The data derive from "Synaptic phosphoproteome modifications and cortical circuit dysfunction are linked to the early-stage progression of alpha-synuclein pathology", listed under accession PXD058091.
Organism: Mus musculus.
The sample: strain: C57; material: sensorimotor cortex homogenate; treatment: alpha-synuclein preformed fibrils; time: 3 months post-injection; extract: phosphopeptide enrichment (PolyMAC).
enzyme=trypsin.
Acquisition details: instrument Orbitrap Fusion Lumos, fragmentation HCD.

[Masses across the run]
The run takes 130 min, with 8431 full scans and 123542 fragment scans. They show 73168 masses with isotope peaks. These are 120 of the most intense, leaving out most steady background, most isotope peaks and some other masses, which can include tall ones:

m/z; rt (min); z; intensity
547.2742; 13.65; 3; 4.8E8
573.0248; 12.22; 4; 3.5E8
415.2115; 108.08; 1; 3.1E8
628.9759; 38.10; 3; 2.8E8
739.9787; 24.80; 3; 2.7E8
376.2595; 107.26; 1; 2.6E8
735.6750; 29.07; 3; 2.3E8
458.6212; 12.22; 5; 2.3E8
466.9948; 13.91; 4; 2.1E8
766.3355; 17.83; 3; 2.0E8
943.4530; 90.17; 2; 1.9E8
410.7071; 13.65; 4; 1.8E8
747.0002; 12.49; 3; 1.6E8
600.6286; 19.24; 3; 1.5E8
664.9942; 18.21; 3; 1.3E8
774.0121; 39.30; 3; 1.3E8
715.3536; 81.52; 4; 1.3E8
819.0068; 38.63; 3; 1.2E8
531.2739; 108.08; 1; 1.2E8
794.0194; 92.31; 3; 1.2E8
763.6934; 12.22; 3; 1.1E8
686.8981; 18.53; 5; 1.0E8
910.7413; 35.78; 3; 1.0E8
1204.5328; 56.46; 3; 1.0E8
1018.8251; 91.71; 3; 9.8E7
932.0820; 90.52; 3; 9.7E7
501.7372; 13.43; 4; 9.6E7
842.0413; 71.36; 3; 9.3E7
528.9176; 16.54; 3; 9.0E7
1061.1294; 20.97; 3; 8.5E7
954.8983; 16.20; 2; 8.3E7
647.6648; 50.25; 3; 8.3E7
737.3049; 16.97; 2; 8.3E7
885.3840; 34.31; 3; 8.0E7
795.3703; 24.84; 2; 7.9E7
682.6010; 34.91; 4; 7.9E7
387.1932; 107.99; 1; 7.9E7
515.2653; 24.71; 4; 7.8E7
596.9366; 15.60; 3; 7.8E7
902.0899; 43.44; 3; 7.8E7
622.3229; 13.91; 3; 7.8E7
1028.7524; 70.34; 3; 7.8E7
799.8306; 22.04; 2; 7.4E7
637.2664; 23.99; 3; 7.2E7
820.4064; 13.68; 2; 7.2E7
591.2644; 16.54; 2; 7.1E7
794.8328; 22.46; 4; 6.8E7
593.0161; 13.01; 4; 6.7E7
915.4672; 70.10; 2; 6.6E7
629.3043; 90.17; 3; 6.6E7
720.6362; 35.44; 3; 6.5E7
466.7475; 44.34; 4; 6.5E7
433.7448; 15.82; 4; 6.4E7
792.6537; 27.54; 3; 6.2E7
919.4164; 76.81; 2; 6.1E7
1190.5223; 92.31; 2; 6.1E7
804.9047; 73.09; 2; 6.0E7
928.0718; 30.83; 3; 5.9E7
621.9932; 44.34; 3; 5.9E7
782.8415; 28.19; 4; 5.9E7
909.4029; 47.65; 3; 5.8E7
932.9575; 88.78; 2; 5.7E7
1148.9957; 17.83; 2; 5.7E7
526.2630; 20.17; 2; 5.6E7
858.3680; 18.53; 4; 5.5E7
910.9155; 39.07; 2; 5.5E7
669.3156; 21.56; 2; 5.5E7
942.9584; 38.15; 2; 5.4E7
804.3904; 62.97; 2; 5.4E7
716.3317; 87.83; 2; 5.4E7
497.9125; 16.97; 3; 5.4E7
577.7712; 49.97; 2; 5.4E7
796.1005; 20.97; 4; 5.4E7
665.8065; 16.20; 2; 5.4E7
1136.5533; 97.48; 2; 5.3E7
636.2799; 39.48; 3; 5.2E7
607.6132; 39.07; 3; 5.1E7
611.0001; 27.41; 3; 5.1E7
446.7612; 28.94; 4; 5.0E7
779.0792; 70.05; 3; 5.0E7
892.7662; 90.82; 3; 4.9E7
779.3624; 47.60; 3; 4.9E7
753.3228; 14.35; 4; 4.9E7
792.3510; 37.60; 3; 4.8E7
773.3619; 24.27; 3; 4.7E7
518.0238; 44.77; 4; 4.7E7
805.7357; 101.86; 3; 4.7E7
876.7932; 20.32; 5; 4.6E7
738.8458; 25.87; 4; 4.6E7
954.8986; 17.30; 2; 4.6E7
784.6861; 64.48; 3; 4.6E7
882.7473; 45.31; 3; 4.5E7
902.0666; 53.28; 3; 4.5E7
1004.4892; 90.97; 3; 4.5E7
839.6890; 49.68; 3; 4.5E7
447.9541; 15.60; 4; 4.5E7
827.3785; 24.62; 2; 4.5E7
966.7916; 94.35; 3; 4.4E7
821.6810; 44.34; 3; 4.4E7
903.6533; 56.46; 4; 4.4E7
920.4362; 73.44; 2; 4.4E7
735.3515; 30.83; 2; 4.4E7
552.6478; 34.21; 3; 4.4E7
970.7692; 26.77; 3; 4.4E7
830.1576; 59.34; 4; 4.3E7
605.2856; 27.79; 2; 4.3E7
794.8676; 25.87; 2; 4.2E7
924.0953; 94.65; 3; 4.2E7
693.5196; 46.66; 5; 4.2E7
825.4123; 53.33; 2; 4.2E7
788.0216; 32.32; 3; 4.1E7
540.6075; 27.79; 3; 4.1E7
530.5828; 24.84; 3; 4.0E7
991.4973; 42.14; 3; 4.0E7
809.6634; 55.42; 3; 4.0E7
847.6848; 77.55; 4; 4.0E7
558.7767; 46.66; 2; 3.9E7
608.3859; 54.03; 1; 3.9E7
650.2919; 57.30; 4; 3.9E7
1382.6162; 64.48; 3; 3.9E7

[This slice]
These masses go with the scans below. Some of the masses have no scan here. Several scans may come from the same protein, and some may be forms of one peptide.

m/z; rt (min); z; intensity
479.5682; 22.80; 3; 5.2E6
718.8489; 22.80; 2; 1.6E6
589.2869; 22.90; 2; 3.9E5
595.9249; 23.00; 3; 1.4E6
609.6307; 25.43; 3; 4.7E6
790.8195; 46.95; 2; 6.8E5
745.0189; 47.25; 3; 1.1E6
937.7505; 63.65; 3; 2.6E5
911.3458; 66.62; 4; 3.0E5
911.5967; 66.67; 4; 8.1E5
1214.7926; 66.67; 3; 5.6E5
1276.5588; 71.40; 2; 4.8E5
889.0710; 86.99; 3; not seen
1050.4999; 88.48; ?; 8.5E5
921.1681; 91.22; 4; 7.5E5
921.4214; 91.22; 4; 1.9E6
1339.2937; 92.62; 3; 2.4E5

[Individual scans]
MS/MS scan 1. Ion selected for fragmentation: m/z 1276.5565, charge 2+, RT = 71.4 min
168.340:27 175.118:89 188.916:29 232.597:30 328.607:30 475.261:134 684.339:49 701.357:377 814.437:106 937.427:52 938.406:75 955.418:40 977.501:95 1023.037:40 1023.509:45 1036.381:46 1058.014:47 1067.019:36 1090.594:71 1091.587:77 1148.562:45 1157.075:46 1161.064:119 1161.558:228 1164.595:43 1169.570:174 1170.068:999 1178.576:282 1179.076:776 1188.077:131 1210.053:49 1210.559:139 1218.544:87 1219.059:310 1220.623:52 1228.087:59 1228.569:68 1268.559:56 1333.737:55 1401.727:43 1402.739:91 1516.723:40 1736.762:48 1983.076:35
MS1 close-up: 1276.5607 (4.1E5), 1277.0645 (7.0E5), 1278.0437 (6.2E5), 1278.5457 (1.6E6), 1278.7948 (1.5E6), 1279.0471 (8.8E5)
Candidate: QNS[+79.9663]ATERADS[+79.9663]IEIYIPEAQTR
How sure: likely
Lower-ranked matches: QNSAT[+79.9663]ERADS[+79.9663]IEIYIPEAQTR (long shot)
Positional isomers that this scan does not fully resolve.
Fragment ions, assuming the first: [(175.12, "y(1)"), (475.26, "y(4)"), (684.34, "y(6)-NH3"), (701.36, "y(6)"), (814.44, "y(7)"), (955.42, "b(9)-H3PO4"), (977.50, "y(8)"), (1036.38, "b(9)-NH3"), (1090.59, "y(9)"), (1401.73, "y(12)-H3PO4")]

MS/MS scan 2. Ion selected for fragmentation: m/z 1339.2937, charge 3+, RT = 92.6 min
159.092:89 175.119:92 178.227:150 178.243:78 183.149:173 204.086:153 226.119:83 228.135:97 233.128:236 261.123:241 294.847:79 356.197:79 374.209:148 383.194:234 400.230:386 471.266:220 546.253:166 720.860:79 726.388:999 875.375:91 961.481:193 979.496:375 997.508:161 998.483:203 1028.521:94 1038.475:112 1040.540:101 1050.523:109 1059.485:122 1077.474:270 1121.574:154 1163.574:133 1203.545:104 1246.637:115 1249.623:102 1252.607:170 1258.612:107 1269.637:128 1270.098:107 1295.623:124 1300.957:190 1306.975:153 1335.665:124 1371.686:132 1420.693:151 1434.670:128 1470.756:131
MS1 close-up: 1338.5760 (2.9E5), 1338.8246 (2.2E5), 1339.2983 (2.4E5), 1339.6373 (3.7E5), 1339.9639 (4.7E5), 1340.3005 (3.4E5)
Candidate: YPLGDGC[+57.0215]STLLADVLQTHNTVFQEHAAPSS[+79.9663]PGTAPAGR
How sure: very likely
Lower-ranked matches: YPLGDGC[+57.0215]STLLADVLQTHNTVFQEHAAPS[+79.9663]SPGTAPAGR (long shot)
Positional isomers that this scan does not fully resolve.
Fragment ions, assuming the first: [(175.12, "y(1)"), (226.12, "int. PAG"), (233.13, "a(2)"), (261.12, "b(2)"), (356.20, "b(3)-H2O"), (374.21, "b(3)"), (383.19, "int. PLGD"), (400.23, "y(4)"), (471.27, "y(5)"), (546.25, "b(5)"), (726.39, "y(8)"), (875.38, "y(9)-H2O"), (979.50, "y(11)-H3PO4"), (1050.52, "y(12)-H3PO4"), (1077.47, "y(11)"), (1121.57, "y(13)-H3PO4"), (1258.61, "y(14)-H3PO4"), (1335.67, "y(26)-H3PO4(2+)"), (1434.67, "b(26)(2+)")]

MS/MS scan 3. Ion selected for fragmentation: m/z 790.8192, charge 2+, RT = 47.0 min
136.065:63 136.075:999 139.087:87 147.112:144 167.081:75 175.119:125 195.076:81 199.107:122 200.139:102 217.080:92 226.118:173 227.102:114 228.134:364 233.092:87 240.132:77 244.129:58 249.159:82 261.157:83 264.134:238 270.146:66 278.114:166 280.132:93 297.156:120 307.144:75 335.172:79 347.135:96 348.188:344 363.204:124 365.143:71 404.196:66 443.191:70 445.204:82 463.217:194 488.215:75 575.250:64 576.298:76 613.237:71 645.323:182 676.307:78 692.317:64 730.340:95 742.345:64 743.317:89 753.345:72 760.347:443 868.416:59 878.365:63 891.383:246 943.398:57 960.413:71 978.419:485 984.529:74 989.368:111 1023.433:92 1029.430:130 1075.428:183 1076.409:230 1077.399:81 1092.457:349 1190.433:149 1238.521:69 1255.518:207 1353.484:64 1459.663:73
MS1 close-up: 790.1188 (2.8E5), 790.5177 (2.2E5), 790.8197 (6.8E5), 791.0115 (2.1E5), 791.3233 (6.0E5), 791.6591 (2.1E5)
Candidate: GGLYNSMDS[+79.9663]LDSNK
How sure: near certain
Fragment ions: [(136.08, "immonium Y"), (147.11, "y(1)"), (200.14, "a(3)"), (228.13, "b(3)"), (244.13, "y(2)-NH3"), (261.16, "y(2)"), (278.11, "int. YN"), (347.14, "int. YNS-H2O"), (348.19, "y(3)"), (365.14, "int. YNS"), (445.20, "y(4)-H2O"), (463.22, "y(4)"), (488.22, "b(5)-NH3"), (575.25, "b(6)-NH3"), (576.30, "y(5)"), (645.32, "y(6)-H3PO4"), (760.35, "y(7)-H3PO4"), (891.38, "y(8)-H3PO4"), (978.42, "y(9)-H3PO4"), (989.37, "y(8)"), (1076.41, "y(9)"), (1092.46, "y(10)-H3PO4"), (1190.43, "y(10)"), (1255.52, "y(11)-H3PO4"), (1353.48, "y(11)")]

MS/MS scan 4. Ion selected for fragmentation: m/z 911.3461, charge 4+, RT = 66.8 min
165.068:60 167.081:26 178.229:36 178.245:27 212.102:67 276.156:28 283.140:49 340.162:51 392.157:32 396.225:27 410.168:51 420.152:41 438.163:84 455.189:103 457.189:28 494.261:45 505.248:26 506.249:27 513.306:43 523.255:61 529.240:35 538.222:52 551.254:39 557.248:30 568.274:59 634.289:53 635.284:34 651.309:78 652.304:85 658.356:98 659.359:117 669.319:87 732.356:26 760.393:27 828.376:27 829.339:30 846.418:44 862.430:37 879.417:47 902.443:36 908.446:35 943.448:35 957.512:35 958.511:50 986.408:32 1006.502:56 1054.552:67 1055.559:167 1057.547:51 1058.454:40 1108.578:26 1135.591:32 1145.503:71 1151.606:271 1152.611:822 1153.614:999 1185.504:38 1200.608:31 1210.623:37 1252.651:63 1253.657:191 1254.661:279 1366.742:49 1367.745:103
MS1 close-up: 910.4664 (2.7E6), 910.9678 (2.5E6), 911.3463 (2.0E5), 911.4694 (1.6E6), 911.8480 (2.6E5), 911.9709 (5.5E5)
Candidate: M[+15.9949]QS[+79.9663]IARDS[+79.9663]DEGSEEEFFDAHENLYC[+57.0215]TEEK
How sure: long shot
Lower-ranked matches: M[+15.9949]QS[+79.9663]IARDSDEGS[+79.9663]EEEFFDAHENLYC[+57.0215]TEEK (long shot); M[+15.9949]QSIARDS[+79.9663]DEGS[+79.9663]EEEFFDAHENLYC[+57.0215]TEEK (long shot)
Positional isomers that this scan does not fully resolve.
Fragment ions, assuming the first: [(212.10, "b(2)-CH4SO"), (276.16, "y(2)"), (392.16, "b(6)(2+)"), (506.25, "y(4)"), (529.24, "b(5)-H3PO4"), (829.34, "y(6)"), (1185.50, "y(9)")]
Looks chimeric with: DGPNALTPPPTTPEWVK/2 at m/z 910.47, with b(5) 455.19, b(6) 568.27, y(5) 658.36, b(7) 669.32, y(9) 1054.55, y(10) 1151.61, y(11) 1252.65

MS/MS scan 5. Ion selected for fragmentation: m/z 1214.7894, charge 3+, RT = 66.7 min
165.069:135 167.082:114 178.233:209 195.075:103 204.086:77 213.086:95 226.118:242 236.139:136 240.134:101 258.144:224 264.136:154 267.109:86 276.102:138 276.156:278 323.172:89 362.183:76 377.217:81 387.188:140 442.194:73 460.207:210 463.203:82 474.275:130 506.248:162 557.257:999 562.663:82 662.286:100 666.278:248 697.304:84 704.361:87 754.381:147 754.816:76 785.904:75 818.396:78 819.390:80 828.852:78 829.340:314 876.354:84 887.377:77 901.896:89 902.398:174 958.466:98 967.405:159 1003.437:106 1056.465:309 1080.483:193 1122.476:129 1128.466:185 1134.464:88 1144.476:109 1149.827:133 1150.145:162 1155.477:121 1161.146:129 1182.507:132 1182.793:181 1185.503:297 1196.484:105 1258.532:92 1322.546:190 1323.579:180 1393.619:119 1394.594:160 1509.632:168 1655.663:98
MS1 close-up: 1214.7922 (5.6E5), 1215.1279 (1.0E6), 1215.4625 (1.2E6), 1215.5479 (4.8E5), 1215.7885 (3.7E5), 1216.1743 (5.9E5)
Candidate: M[+15.9949]QSIARDS[+79.9663]DEGS[+79.9663]EEEFFDAHENLYC[+57.0215]TEEK
How sure: toss-up
Lower-ranked matches: M[+15.9949]QS[+79.9663]IARDS[+79.9663]DEGSEEEFFDAHENLYC[+57.0215]TEEK (long shot); M[+15.9949]QS[+79.9663]IARDSDEGS[+79.9663]EEEFFDAHENLYC[+57.0215]TEEK (long shot)
Positional isomers that this scan does not fully resolve.
Fragment ions, assuming the first: [(258.14, "y(2)-H2O"), (276.10, "b(2)"), (276.16, "y(2)"), (387.19, "y(3)-H2O"), (463.20, "y(7)-NH3(2+)"), (506.25, "y(4)"), (666.28, "y(5)"), (697.30, "y(11)(2+)"), (754.38, "b(7)-CH4SO"), (754.82, "y(12)(2+)"), (818.40, "b(7)"), (829.34, "y(6)"), (901.90, "y(14)(2+)"), (902.40, "y(14)(2+)+i"), (1056.47, "y(8)"), (1185.50, "y(9)"), (1322.55, "y(10)"), (1393.62, "y(11)")]

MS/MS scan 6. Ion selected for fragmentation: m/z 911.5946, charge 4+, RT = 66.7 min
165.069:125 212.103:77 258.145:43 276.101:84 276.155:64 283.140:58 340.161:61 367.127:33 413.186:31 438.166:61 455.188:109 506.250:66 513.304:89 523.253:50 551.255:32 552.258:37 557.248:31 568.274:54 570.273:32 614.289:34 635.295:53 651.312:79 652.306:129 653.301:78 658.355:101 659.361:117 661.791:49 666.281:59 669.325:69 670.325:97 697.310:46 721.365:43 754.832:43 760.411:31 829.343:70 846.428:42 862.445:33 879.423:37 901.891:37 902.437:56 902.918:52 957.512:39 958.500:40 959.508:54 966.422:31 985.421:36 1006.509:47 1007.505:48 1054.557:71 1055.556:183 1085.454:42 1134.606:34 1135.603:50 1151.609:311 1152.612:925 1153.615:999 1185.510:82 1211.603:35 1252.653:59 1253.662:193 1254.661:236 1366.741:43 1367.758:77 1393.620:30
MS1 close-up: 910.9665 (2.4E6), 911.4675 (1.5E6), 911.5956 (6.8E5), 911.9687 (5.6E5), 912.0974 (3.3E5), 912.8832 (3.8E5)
Candidate: M[+15.9949]QS[+79.9663]IARDS[+79.9663]DEGSEEEFFDAHENLYC[+57.0215]TEEK via the M+1 peak
How sure: long shot
Lower-ranked matches: M[+15.9949]QS[+79.9663]IARDSDEGS[+79.9663]EEEFFDAHENLYC[+57.0215]TEEK via the M+1 peak (long shot); M[+15.9949]QSIARDS[+79.9663]DEGS[+79.9663]EEEFFDAHENLYC[+57.0215]TEEK via the M+1 peak (long shot)
Positional isomers that this scan does not fully resolve.
Fragment ions, assuming the first: [(212.10, "b(2)-CH4SO"), (258.15, "y(2)-H2O"), (276.10, "b(2)"), (276.16, "y(2)"), (506.25, "y(4)"), (661.79, "y(10)(2+)"), (666.28, "y(5)"), (697.31, "y(11)(2+)"), (754.83, "y(12)(2+)"), (829.34, "y(6)"), (901.89, "y(14)(2+)"), (966.42, "y(15)(2+)"), (1185.51, "y(9)"), (1393.62, "y(11)")]

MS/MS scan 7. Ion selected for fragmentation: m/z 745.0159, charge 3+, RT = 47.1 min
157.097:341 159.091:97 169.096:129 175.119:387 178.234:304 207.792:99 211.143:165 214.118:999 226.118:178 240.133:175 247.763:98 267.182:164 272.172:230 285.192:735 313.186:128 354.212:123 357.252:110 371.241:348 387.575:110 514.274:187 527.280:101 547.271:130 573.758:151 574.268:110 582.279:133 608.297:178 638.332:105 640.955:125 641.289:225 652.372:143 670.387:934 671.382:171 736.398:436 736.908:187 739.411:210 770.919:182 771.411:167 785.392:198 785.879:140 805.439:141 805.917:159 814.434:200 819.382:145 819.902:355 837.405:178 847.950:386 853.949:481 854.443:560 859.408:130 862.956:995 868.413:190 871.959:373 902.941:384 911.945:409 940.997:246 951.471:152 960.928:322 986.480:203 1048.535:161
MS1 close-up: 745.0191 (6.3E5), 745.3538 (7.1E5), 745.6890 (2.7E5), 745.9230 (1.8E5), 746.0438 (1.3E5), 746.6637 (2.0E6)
Candidate: GVGVPSS[+79.9663]PVRAPPDS[+79.9663]PTTPVR
How sure: very likely
Fragment ions: [(157.10, "b(2)"), (169.10, "int. AP"), (175.12, "y(1)"), (214.12, "b(3)"), (285.19, "a(4)"), (313.19, "b(4)"), (354.21, "y(3)-NH3"), (371.24, "y(3)"), (573.76, "y(10)(2+)"), (652.37, "y(6)-H2O"), (670.39, "y(6)"), (736.40, "y(14)-H3PO4(2+)"), (739.41, "y(7)-H3PO4"), (785.39, "y(14)(2+)"), (819.38, "y(7)-H2O"), (819.90, "y(15)-H3PO4(2+)"), (854.44, "y(8)-H3PO4"), (911.95, "y(17)-H3PO4(2+)"), (960.93, "y(17)(2+)"), (1048.54, "y(10)-H3PO4")]

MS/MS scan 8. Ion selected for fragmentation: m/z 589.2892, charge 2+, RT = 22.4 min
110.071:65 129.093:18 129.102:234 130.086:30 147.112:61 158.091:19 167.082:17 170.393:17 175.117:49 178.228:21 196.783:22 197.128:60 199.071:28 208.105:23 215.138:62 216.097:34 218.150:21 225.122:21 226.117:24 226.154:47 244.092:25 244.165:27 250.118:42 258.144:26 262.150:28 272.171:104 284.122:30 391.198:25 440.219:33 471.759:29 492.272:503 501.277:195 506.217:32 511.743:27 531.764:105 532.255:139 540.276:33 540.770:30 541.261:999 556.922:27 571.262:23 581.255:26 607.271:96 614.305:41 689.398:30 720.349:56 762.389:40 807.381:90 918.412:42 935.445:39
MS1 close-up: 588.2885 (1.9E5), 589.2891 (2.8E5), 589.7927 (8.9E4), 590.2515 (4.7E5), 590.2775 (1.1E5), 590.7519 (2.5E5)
Candidate: EIQSITDESR
How sure: near certain
Fragment ions: [(158.09, "y(1)-NH3"), (175.12, "y(1)"), (215.14, "a(2)"), (225.12, "b(2)-H2O"), (262.15, "y(2)"), (391.20, "y(3)"), (440.22, "b(4)-H2O"), (506.22, "y(4)"), (607.27, "y(5)"), (720.35, "y(6)"), (807.38, "y(7)"), (918.41, "y(8)-NH3"), (935.45, "y(8)")]

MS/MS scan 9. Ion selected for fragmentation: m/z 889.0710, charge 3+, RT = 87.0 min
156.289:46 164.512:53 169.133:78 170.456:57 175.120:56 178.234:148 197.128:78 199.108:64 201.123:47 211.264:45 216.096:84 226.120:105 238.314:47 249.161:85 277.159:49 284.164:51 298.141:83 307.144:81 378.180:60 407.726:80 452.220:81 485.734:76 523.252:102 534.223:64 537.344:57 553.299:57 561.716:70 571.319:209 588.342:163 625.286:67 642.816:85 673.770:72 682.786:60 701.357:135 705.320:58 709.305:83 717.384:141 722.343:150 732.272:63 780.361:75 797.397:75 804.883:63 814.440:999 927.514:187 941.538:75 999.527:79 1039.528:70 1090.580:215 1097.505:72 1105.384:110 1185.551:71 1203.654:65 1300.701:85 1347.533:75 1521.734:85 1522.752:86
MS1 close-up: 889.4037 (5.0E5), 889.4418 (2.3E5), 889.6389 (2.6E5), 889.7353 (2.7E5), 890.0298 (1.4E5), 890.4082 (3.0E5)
Candidate: QNS[+79.9663]ATERADS[+79.9663]IEIYIPEAQTRL
How sure: toss-up
Lower-ranked matches: QNSAT[+79.9663]ERADS[+79.9663]IEIYIPEAQTRL (long shot); QNS[+79.9663]AT[+79.9663]ERADSIEIYIPEAQTRL (long shot)
Positional isomers that this scan does not fully resolve.
Fragment ions, assuming the first: [(407.73, "y(7)(2+)"), (561.72, "b(10)-H3PO4(2+)"), (571.32, "y(5)-NH3"), (588.34, "y(5)"), (682.79, "b(12)-H3PO4(2+)"), (717.38, "y(6)"), (797.40, "y(7)-NH3"), (814.44, "y(7)"), (927.51, "y(8)"), (1090.58, "y(9)"), (1203.65, "y(10)")]

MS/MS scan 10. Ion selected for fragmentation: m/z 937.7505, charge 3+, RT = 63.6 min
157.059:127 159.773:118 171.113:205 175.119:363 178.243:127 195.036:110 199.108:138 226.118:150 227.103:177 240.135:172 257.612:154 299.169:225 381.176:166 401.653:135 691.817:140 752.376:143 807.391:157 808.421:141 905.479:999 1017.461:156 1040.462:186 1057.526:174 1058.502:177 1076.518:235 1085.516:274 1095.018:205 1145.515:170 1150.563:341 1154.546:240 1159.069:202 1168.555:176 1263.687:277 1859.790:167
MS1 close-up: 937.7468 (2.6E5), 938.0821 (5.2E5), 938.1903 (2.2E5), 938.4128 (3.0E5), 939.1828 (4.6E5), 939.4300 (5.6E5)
Candidate: GLQFGSSFQRHS[+79.9663]EPST[+79.9663]PTQYGALR
How sure: long shot
Lower-ranked matches: GLQFGSSFQRHSEPS[+79.9663]T[+79.9663]PTQYGALR (long shot); GLQFGS[+79.9663]SFQRHSEPST[+79.9663]PTQYGALR (long shot); GLQFGSSFQRHS[+79.9663]EPS[+79.9663]TPTQYGALR (long shot)
Positional isomers that this scan does not fully resolve.
Fragment ions, assuming the first: [(171.11, "b(2)"), (175.12, "y(1)"), (299.17, "b(3)"), (808.42, "y(7)"), (905.48, "y(8)"), (1859.79, "y(15)")]

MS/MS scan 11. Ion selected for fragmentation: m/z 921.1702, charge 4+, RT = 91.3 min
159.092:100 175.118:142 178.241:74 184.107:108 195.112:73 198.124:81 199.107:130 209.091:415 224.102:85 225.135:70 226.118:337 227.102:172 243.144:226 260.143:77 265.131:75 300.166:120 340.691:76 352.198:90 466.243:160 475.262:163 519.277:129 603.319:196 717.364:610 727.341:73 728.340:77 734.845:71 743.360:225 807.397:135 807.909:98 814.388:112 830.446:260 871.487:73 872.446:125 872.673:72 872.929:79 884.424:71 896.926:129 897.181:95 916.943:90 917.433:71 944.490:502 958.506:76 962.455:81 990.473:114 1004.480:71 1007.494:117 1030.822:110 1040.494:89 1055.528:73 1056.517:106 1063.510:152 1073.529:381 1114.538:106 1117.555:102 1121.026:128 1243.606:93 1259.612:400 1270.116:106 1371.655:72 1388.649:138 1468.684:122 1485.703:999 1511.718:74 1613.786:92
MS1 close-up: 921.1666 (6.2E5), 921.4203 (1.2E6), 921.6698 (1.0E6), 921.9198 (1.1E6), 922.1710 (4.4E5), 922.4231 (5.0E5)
Candidate: NKGPS[+79.9663]PVS[+79.9663]SEGIKDFFSMKPEWENLNQSNVR
How sure: toss-up
Lower-ranked matches: NKGPS[+79.9663]PVSS[+79.9663]EGIKDFFSMKPEWENLNQSNVR (toss-up); NKGPSPVS[+79.9663]S[+79.9663]EGIKDFFSMKPEWENLNQSNVR (long shot)
Positional isomers that this scan does not fully resolve.
Fragment ions, assuming the first: [(159.09, "immonium W"), (175.12, "y(1)"), (199.11, "int. PE-CO"), (209.09, "int. PE-H2O"), (225.14, "b(2)-H2O"), (226.12, "b(2)-NH3"), (227.10, "int. PE"), (243.14, "b(2)"), (260.14, "int. MK"), (300.17, "b(3)"), (466.24, "b(5)-H3PO4"), (475.26, "y(4)"), (603.32, "y(5)"), (717.36, "y(6)"), (734.85, "y(12)-NH3(2+)"), (743.36, "y(12)(2+)"), (807.40, "y(13)(2+)"), (830.45, "y(7)"), (872.93, "y(14)(2+)"), (944.49, "y(8)"), (1055.53, "y(9)-H2O"), (1056.52, "y(9)-NH3"), (1063.51, "y(17)(2+)"), (1073.53, "y(9)"), (1121.03, "y(18)(2+)"), (1259.61, "y(10)"), (1270.12, "y(21)(2+)"), (1388.65, "y(11)"), (1468.68, "y(12)-NH3"), (1485.70, "y(12)"), (1613.79, "y(13)")]

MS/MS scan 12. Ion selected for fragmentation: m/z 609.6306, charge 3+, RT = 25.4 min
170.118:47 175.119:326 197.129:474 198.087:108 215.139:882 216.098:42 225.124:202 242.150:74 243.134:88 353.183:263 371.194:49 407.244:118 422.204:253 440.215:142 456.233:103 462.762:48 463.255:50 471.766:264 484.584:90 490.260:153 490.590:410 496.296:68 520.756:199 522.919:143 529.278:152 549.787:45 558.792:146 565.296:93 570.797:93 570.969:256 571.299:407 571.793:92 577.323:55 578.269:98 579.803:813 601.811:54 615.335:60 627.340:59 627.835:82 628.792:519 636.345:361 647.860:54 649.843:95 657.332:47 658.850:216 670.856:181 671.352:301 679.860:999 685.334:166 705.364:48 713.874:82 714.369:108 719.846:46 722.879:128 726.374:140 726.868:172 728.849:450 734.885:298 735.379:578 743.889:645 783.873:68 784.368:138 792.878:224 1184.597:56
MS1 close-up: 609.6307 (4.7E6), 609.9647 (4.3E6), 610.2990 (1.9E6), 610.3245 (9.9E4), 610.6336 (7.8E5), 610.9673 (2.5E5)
Candidate: EIQSITDES[+79.9663]RGSIRR
How sure: toss-up
Lower-ranked matches: EIQSITDESRGS[+79.9663]IRR (toss-up)
Positional isomers that this scan does not fully resolve.
Fragment ions, assuming the first: [(175.12, "y(1)"), (198.09, "int. QS-H2O"), (215.14, "a(2)"), (216.10, "int. QS"), (225.12, "b(2)-H2O"), (242.15, "int. IQ"), (243.13, "b(2)"), (353.18, "b(3)-H2O"), (371.19, "b(3)"), (407.24, "y(7)-H3PO4(2+)"), (440.22, "b(4)-H2O"), (456.23, "y(7)(2+)"), (471.77, "y(8)-H3PO4(2+)"), (520.76, "y(8)(2+)"), (529.28, "y(9)-H3PO4(2+)"), (578.27, "y(9)(2+)"), (579.80, "y(10)-H3PO4(2+)"), (628.79, "y(10)(2+)"), (636.35, "y(11)-H3PO4(2+)"), (679.86, "y(12)-H3PO4(2+)"), (685.33, "y(11)(2+)"), (719.85, "y(12)-H2O(2+)"), (728.85, "y(12)(2+)"), (743.89, "y(13)-H3PO4(2+)"), (783.87, "y(13)-H2O(2+)"), (784.37, "y(13)-NH3(2+)"), (792.88, "y(13)(2+)")]

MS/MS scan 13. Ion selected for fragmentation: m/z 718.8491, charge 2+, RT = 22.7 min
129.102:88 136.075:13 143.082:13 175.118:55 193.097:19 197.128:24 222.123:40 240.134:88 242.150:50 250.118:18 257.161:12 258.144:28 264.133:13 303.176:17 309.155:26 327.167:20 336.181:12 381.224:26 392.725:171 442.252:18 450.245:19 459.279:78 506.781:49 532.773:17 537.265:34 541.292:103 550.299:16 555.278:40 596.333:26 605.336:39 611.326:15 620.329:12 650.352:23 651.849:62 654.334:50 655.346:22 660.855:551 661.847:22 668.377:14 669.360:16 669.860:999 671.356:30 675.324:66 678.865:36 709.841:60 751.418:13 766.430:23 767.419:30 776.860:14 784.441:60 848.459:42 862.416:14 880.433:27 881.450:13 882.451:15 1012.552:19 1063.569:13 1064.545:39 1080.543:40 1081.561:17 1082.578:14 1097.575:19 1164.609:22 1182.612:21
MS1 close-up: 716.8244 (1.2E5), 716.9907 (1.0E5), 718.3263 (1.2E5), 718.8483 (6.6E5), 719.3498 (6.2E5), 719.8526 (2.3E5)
Candidate: EKS[+79.9663]LDLPDRQR
How sure: near certain
Fragment ions: [(175.12, "y(1)"), (240.13, "b(2)-H2O"), (258.14, "b(2)"), (303.18, "y(2)"), (327.17, "b(3)-H3PO4"), (336.18, "y(5)(2+)"), (392.73, "y(6)(2+)"), (442.25, "y(3)-NH3"), (450.25, "y(7)(2+)"), (459.28, "y(3)"), (506.78, "y(8)(2+)"), (541.29, "y(9)-H3PO4(2+)"), (555.28, "b(5)-H3PO4"), (605.34, "y(10)-H3PO4(2+)"), (654.33, "y(10)(2+)"), (669.86, "parent-H3PO4(2+)"), (671.36, "y(5)"), (709.84, "parent-H2O(2+)"), (766.43, "y(6)-H2O"), (767.42, "y(6)-NH3"), (784.44, "y(6)"), (880.43, "b(8)-H3PO4"), (881.45, "y(7)-H2O"), (882.45, "y(7)-NH3"), (1012.55, "y(8)"), (1081.56, "y(9)-H3PO4"), (1164.61, "b(10)-H3PO4")]

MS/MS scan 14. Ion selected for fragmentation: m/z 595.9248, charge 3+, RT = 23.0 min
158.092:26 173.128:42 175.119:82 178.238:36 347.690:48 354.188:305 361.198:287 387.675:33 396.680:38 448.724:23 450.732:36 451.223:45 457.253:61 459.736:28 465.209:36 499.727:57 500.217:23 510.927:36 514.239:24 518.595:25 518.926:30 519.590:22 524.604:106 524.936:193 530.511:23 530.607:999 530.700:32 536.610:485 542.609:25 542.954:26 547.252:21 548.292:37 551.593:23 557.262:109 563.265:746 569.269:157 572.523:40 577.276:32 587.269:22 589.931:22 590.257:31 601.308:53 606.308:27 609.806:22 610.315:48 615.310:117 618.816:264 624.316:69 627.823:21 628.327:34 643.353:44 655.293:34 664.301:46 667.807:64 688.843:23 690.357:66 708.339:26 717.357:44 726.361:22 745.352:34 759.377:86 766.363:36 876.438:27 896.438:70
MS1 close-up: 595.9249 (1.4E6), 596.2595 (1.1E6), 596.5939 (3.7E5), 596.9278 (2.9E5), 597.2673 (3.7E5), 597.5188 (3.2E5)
Candidate: RGAS[+79.9663]PSRHS[+79.9663]ISEWR
How sure: near certain
Fragment ions: [(158.09, "y(1)-NH3"), (175.12, "y(1)"), (347.69, "b(7)-H3PO4(2+)"), (354.19, "b(4)-H3PO4"), (361.20, "y(2)"), (387.68, "b(7)-H2O(2+)"), (396.68, "b(7)(2+)"), (448.72, "y(7)-H3PO4(2+)"), (465.21, "b(8)(2+)"), (563.27, "parent-H3PO4(3+)"), (577.28, "y(4)"), (618.82, "y(10)-H3PO4(2+)"), (664.30, "b(12)-H3PO4(2+)"), (667.81, "y(10)(2+)"), (690.36, "y(5)"), (759.38, "y(6)-H3PO4"), (896.44, "y(7)-H3PO4")]

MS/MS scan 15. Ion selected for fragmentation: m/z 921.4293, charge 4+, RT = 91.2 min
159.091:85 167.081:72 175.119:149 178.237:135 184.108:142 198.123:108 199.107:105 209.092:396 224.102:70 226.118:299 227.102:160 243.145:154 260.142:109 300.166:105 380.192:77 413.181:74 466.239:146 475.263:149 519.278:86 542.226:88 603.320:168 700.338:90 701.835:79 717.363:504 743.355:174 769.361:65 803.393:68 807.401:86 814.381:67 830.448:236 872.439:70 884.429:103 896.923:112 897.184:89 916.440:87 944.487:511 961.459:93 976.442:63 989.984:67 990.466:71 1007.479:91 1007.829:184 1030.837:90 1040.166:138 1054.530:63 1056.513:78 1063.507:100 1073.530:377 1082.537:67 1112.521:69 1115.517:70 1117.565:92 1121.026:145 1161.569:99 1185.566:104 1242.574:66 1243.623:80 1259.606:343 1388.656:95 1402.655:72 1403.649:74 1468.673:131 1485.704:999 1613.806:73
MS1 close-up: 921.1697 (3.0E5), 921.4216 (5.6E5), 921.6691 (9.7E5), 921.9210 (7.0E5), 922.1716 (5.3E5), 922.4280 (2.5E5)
Candidate: NKGPS[+79.9663]PVSS[+79.9663]EGIKDFFSMKPEWENLNQSNVR via the M+1 peak
How sure: toss-up
Lower-ranked matches: NKGPS[+79.9663]PVS[+79.9663]SEGIKDFFSMKPEWENLNQSNVR via the M+1 peak (toss-up)
Positional isomers that this scan does not fully resolve.
Fragment ions, assuming the first: [(159.09, "immonium W"), (175.12, "y(1)"), (199.11, "int. PE-CO"), (209.09, "int. PE-H2O"), (226.12, "b(2)-NH3"), (227.10, "int. PE"), (243.15, "b(2)"), (260.14, "int. MK"), (300.17, "b(3)"), (380.19, "b(4)-NH3"), (413.18, "int. PEW"), (466.24, "b(5)-H3PO4"), (475.26, "y(4)"), (542.23, "int. PEWE"), (603.32, "y(5)"), (700.34, "y(6)-NH3"), (717.36, "y(6)"), (743.36, "y(12)(2+)"), (807.40, "y(13)(2+)"), (830.45, "y(7)"), (916.44, "y(15)(2+)"), (944.49, "y(8)"), (989.98, "y(16)(2+)"), (1056.51, "y(9)-NH3"), (1063.51, "y(17)(2+)"), (1073.53, "y(9)"), (1112.52, "y(18)-NH3(2+)"), (1121.03, "y(18)(2+)"), (1242.57, "y(10)-NH3"), (1259.61, "y(10)"), (1388.66, "y(11)"), (1468.67, "y(12)-NH3"), (1485.70, "y(12)"), (1613.81, "y(13)")]

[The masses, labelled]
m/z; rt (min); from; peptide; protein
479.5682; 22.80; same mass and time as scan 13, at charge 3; EKS[+79.9663]LDLPDRQR; Dlgap2
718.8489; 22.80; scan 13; EKS[+79.9663]LDLPDRQR; Dlgap2
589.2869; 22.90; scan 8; EIQSITDESR; Slc12a5
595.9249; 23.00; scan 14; RGAS[+79.9663]PSRHS[+79.9663]ISEWR; Pitpnm2
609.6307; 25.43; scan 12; EIQSITDES[+79.9663]RGSIRR (site uncertain); Slc12a5
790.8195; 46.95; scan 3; GGLYNSMDS[+79.9663]LDSNK; Dlgap2
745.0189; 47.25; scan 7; GVGVPSS[+79.9663]PVRAPPDS[+79.9663]PTTPVR; Ttbk1
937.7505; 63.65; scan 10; GLQFGSSFQRHS[+79.9663]EPST[+79.9663]PTQYGALR (only a guess); Dlgap2, if the peptide is right
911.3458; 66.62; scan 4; M[+15.9949]QS[+79.9663]IARDS[+79.9663]DEGSEEEFFDAHENLYC[+57.0215]TEEK (only a guess); Pitpnm2, if the peptide is right
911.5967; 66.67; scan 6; M[+15.9949]QS[+79.9663]IARDS[+79.9663]DEGSEEEFFDAHENLYC[+57.0215]TEEK via the M+1 peak (site uncertain); Pitpnm2
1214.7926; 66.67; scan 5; M[+15.9949]QSIARDS[+79.9663]DEGS[+79.9663]EEEFFDAHENLYC[+57.0215]TEEK (site uncertain); Pitpnm2
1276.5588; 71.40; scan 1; QNS[+79.9663]ATERADS[+79.9663]IEIYIPEAQTR (site uncertain); Dlgap2
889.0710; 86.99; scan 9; QNS[+79.9663]ATERADS[+79.9663]IEIYIPEAQTRL (site uncertain); Dlgap2
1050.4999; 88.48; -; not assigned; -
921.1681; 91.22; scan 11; NKGPS[+79.9663]PVS[+79.9663]SEGIKDFFSMKPEWENLNQSNVR (site uncertain); Slc12a5
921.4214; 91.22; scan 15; NKGPS[+79.9663]PVSS[+79.9663]EGIKDFFSMKPEWENLNQSNVR via the M+1 peak (site uncertain); Slc12a5
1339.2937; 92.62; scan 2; YPLGDGC[+57.0215]STLLADVLQTHNTVFQEHAAPSS[+79.9663]PGTAPAGR (site uncertain); Pitpnm2

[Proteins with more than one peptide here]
- Scans 1, 3, 9 and 13: 4 peptides of Disks large-associated protein 2 (Dlgap2, Q8BJ42). These scans cover residues 662-675, 1010-1020 and 1038-1059 of its 1059 residues. Scan 10 may belong here too.
- Scans 2, 5, 6 and 14: 3 peptides of Membrane-associated phosphatidylinositol transfer protein 2 (Pitpnm2, Q6ZPQ6). These scans cover residues 313-355 and 777-814 of its 1335 residues. Scan 4 may belong here too.
- Scans 8, 11, 12 and 15: 3 peptides of Solute carrier family 12 member 5 (Slc12a5, Q91V14). These scans cover residues 952-966 and 1040-1070 of its 1138 residues.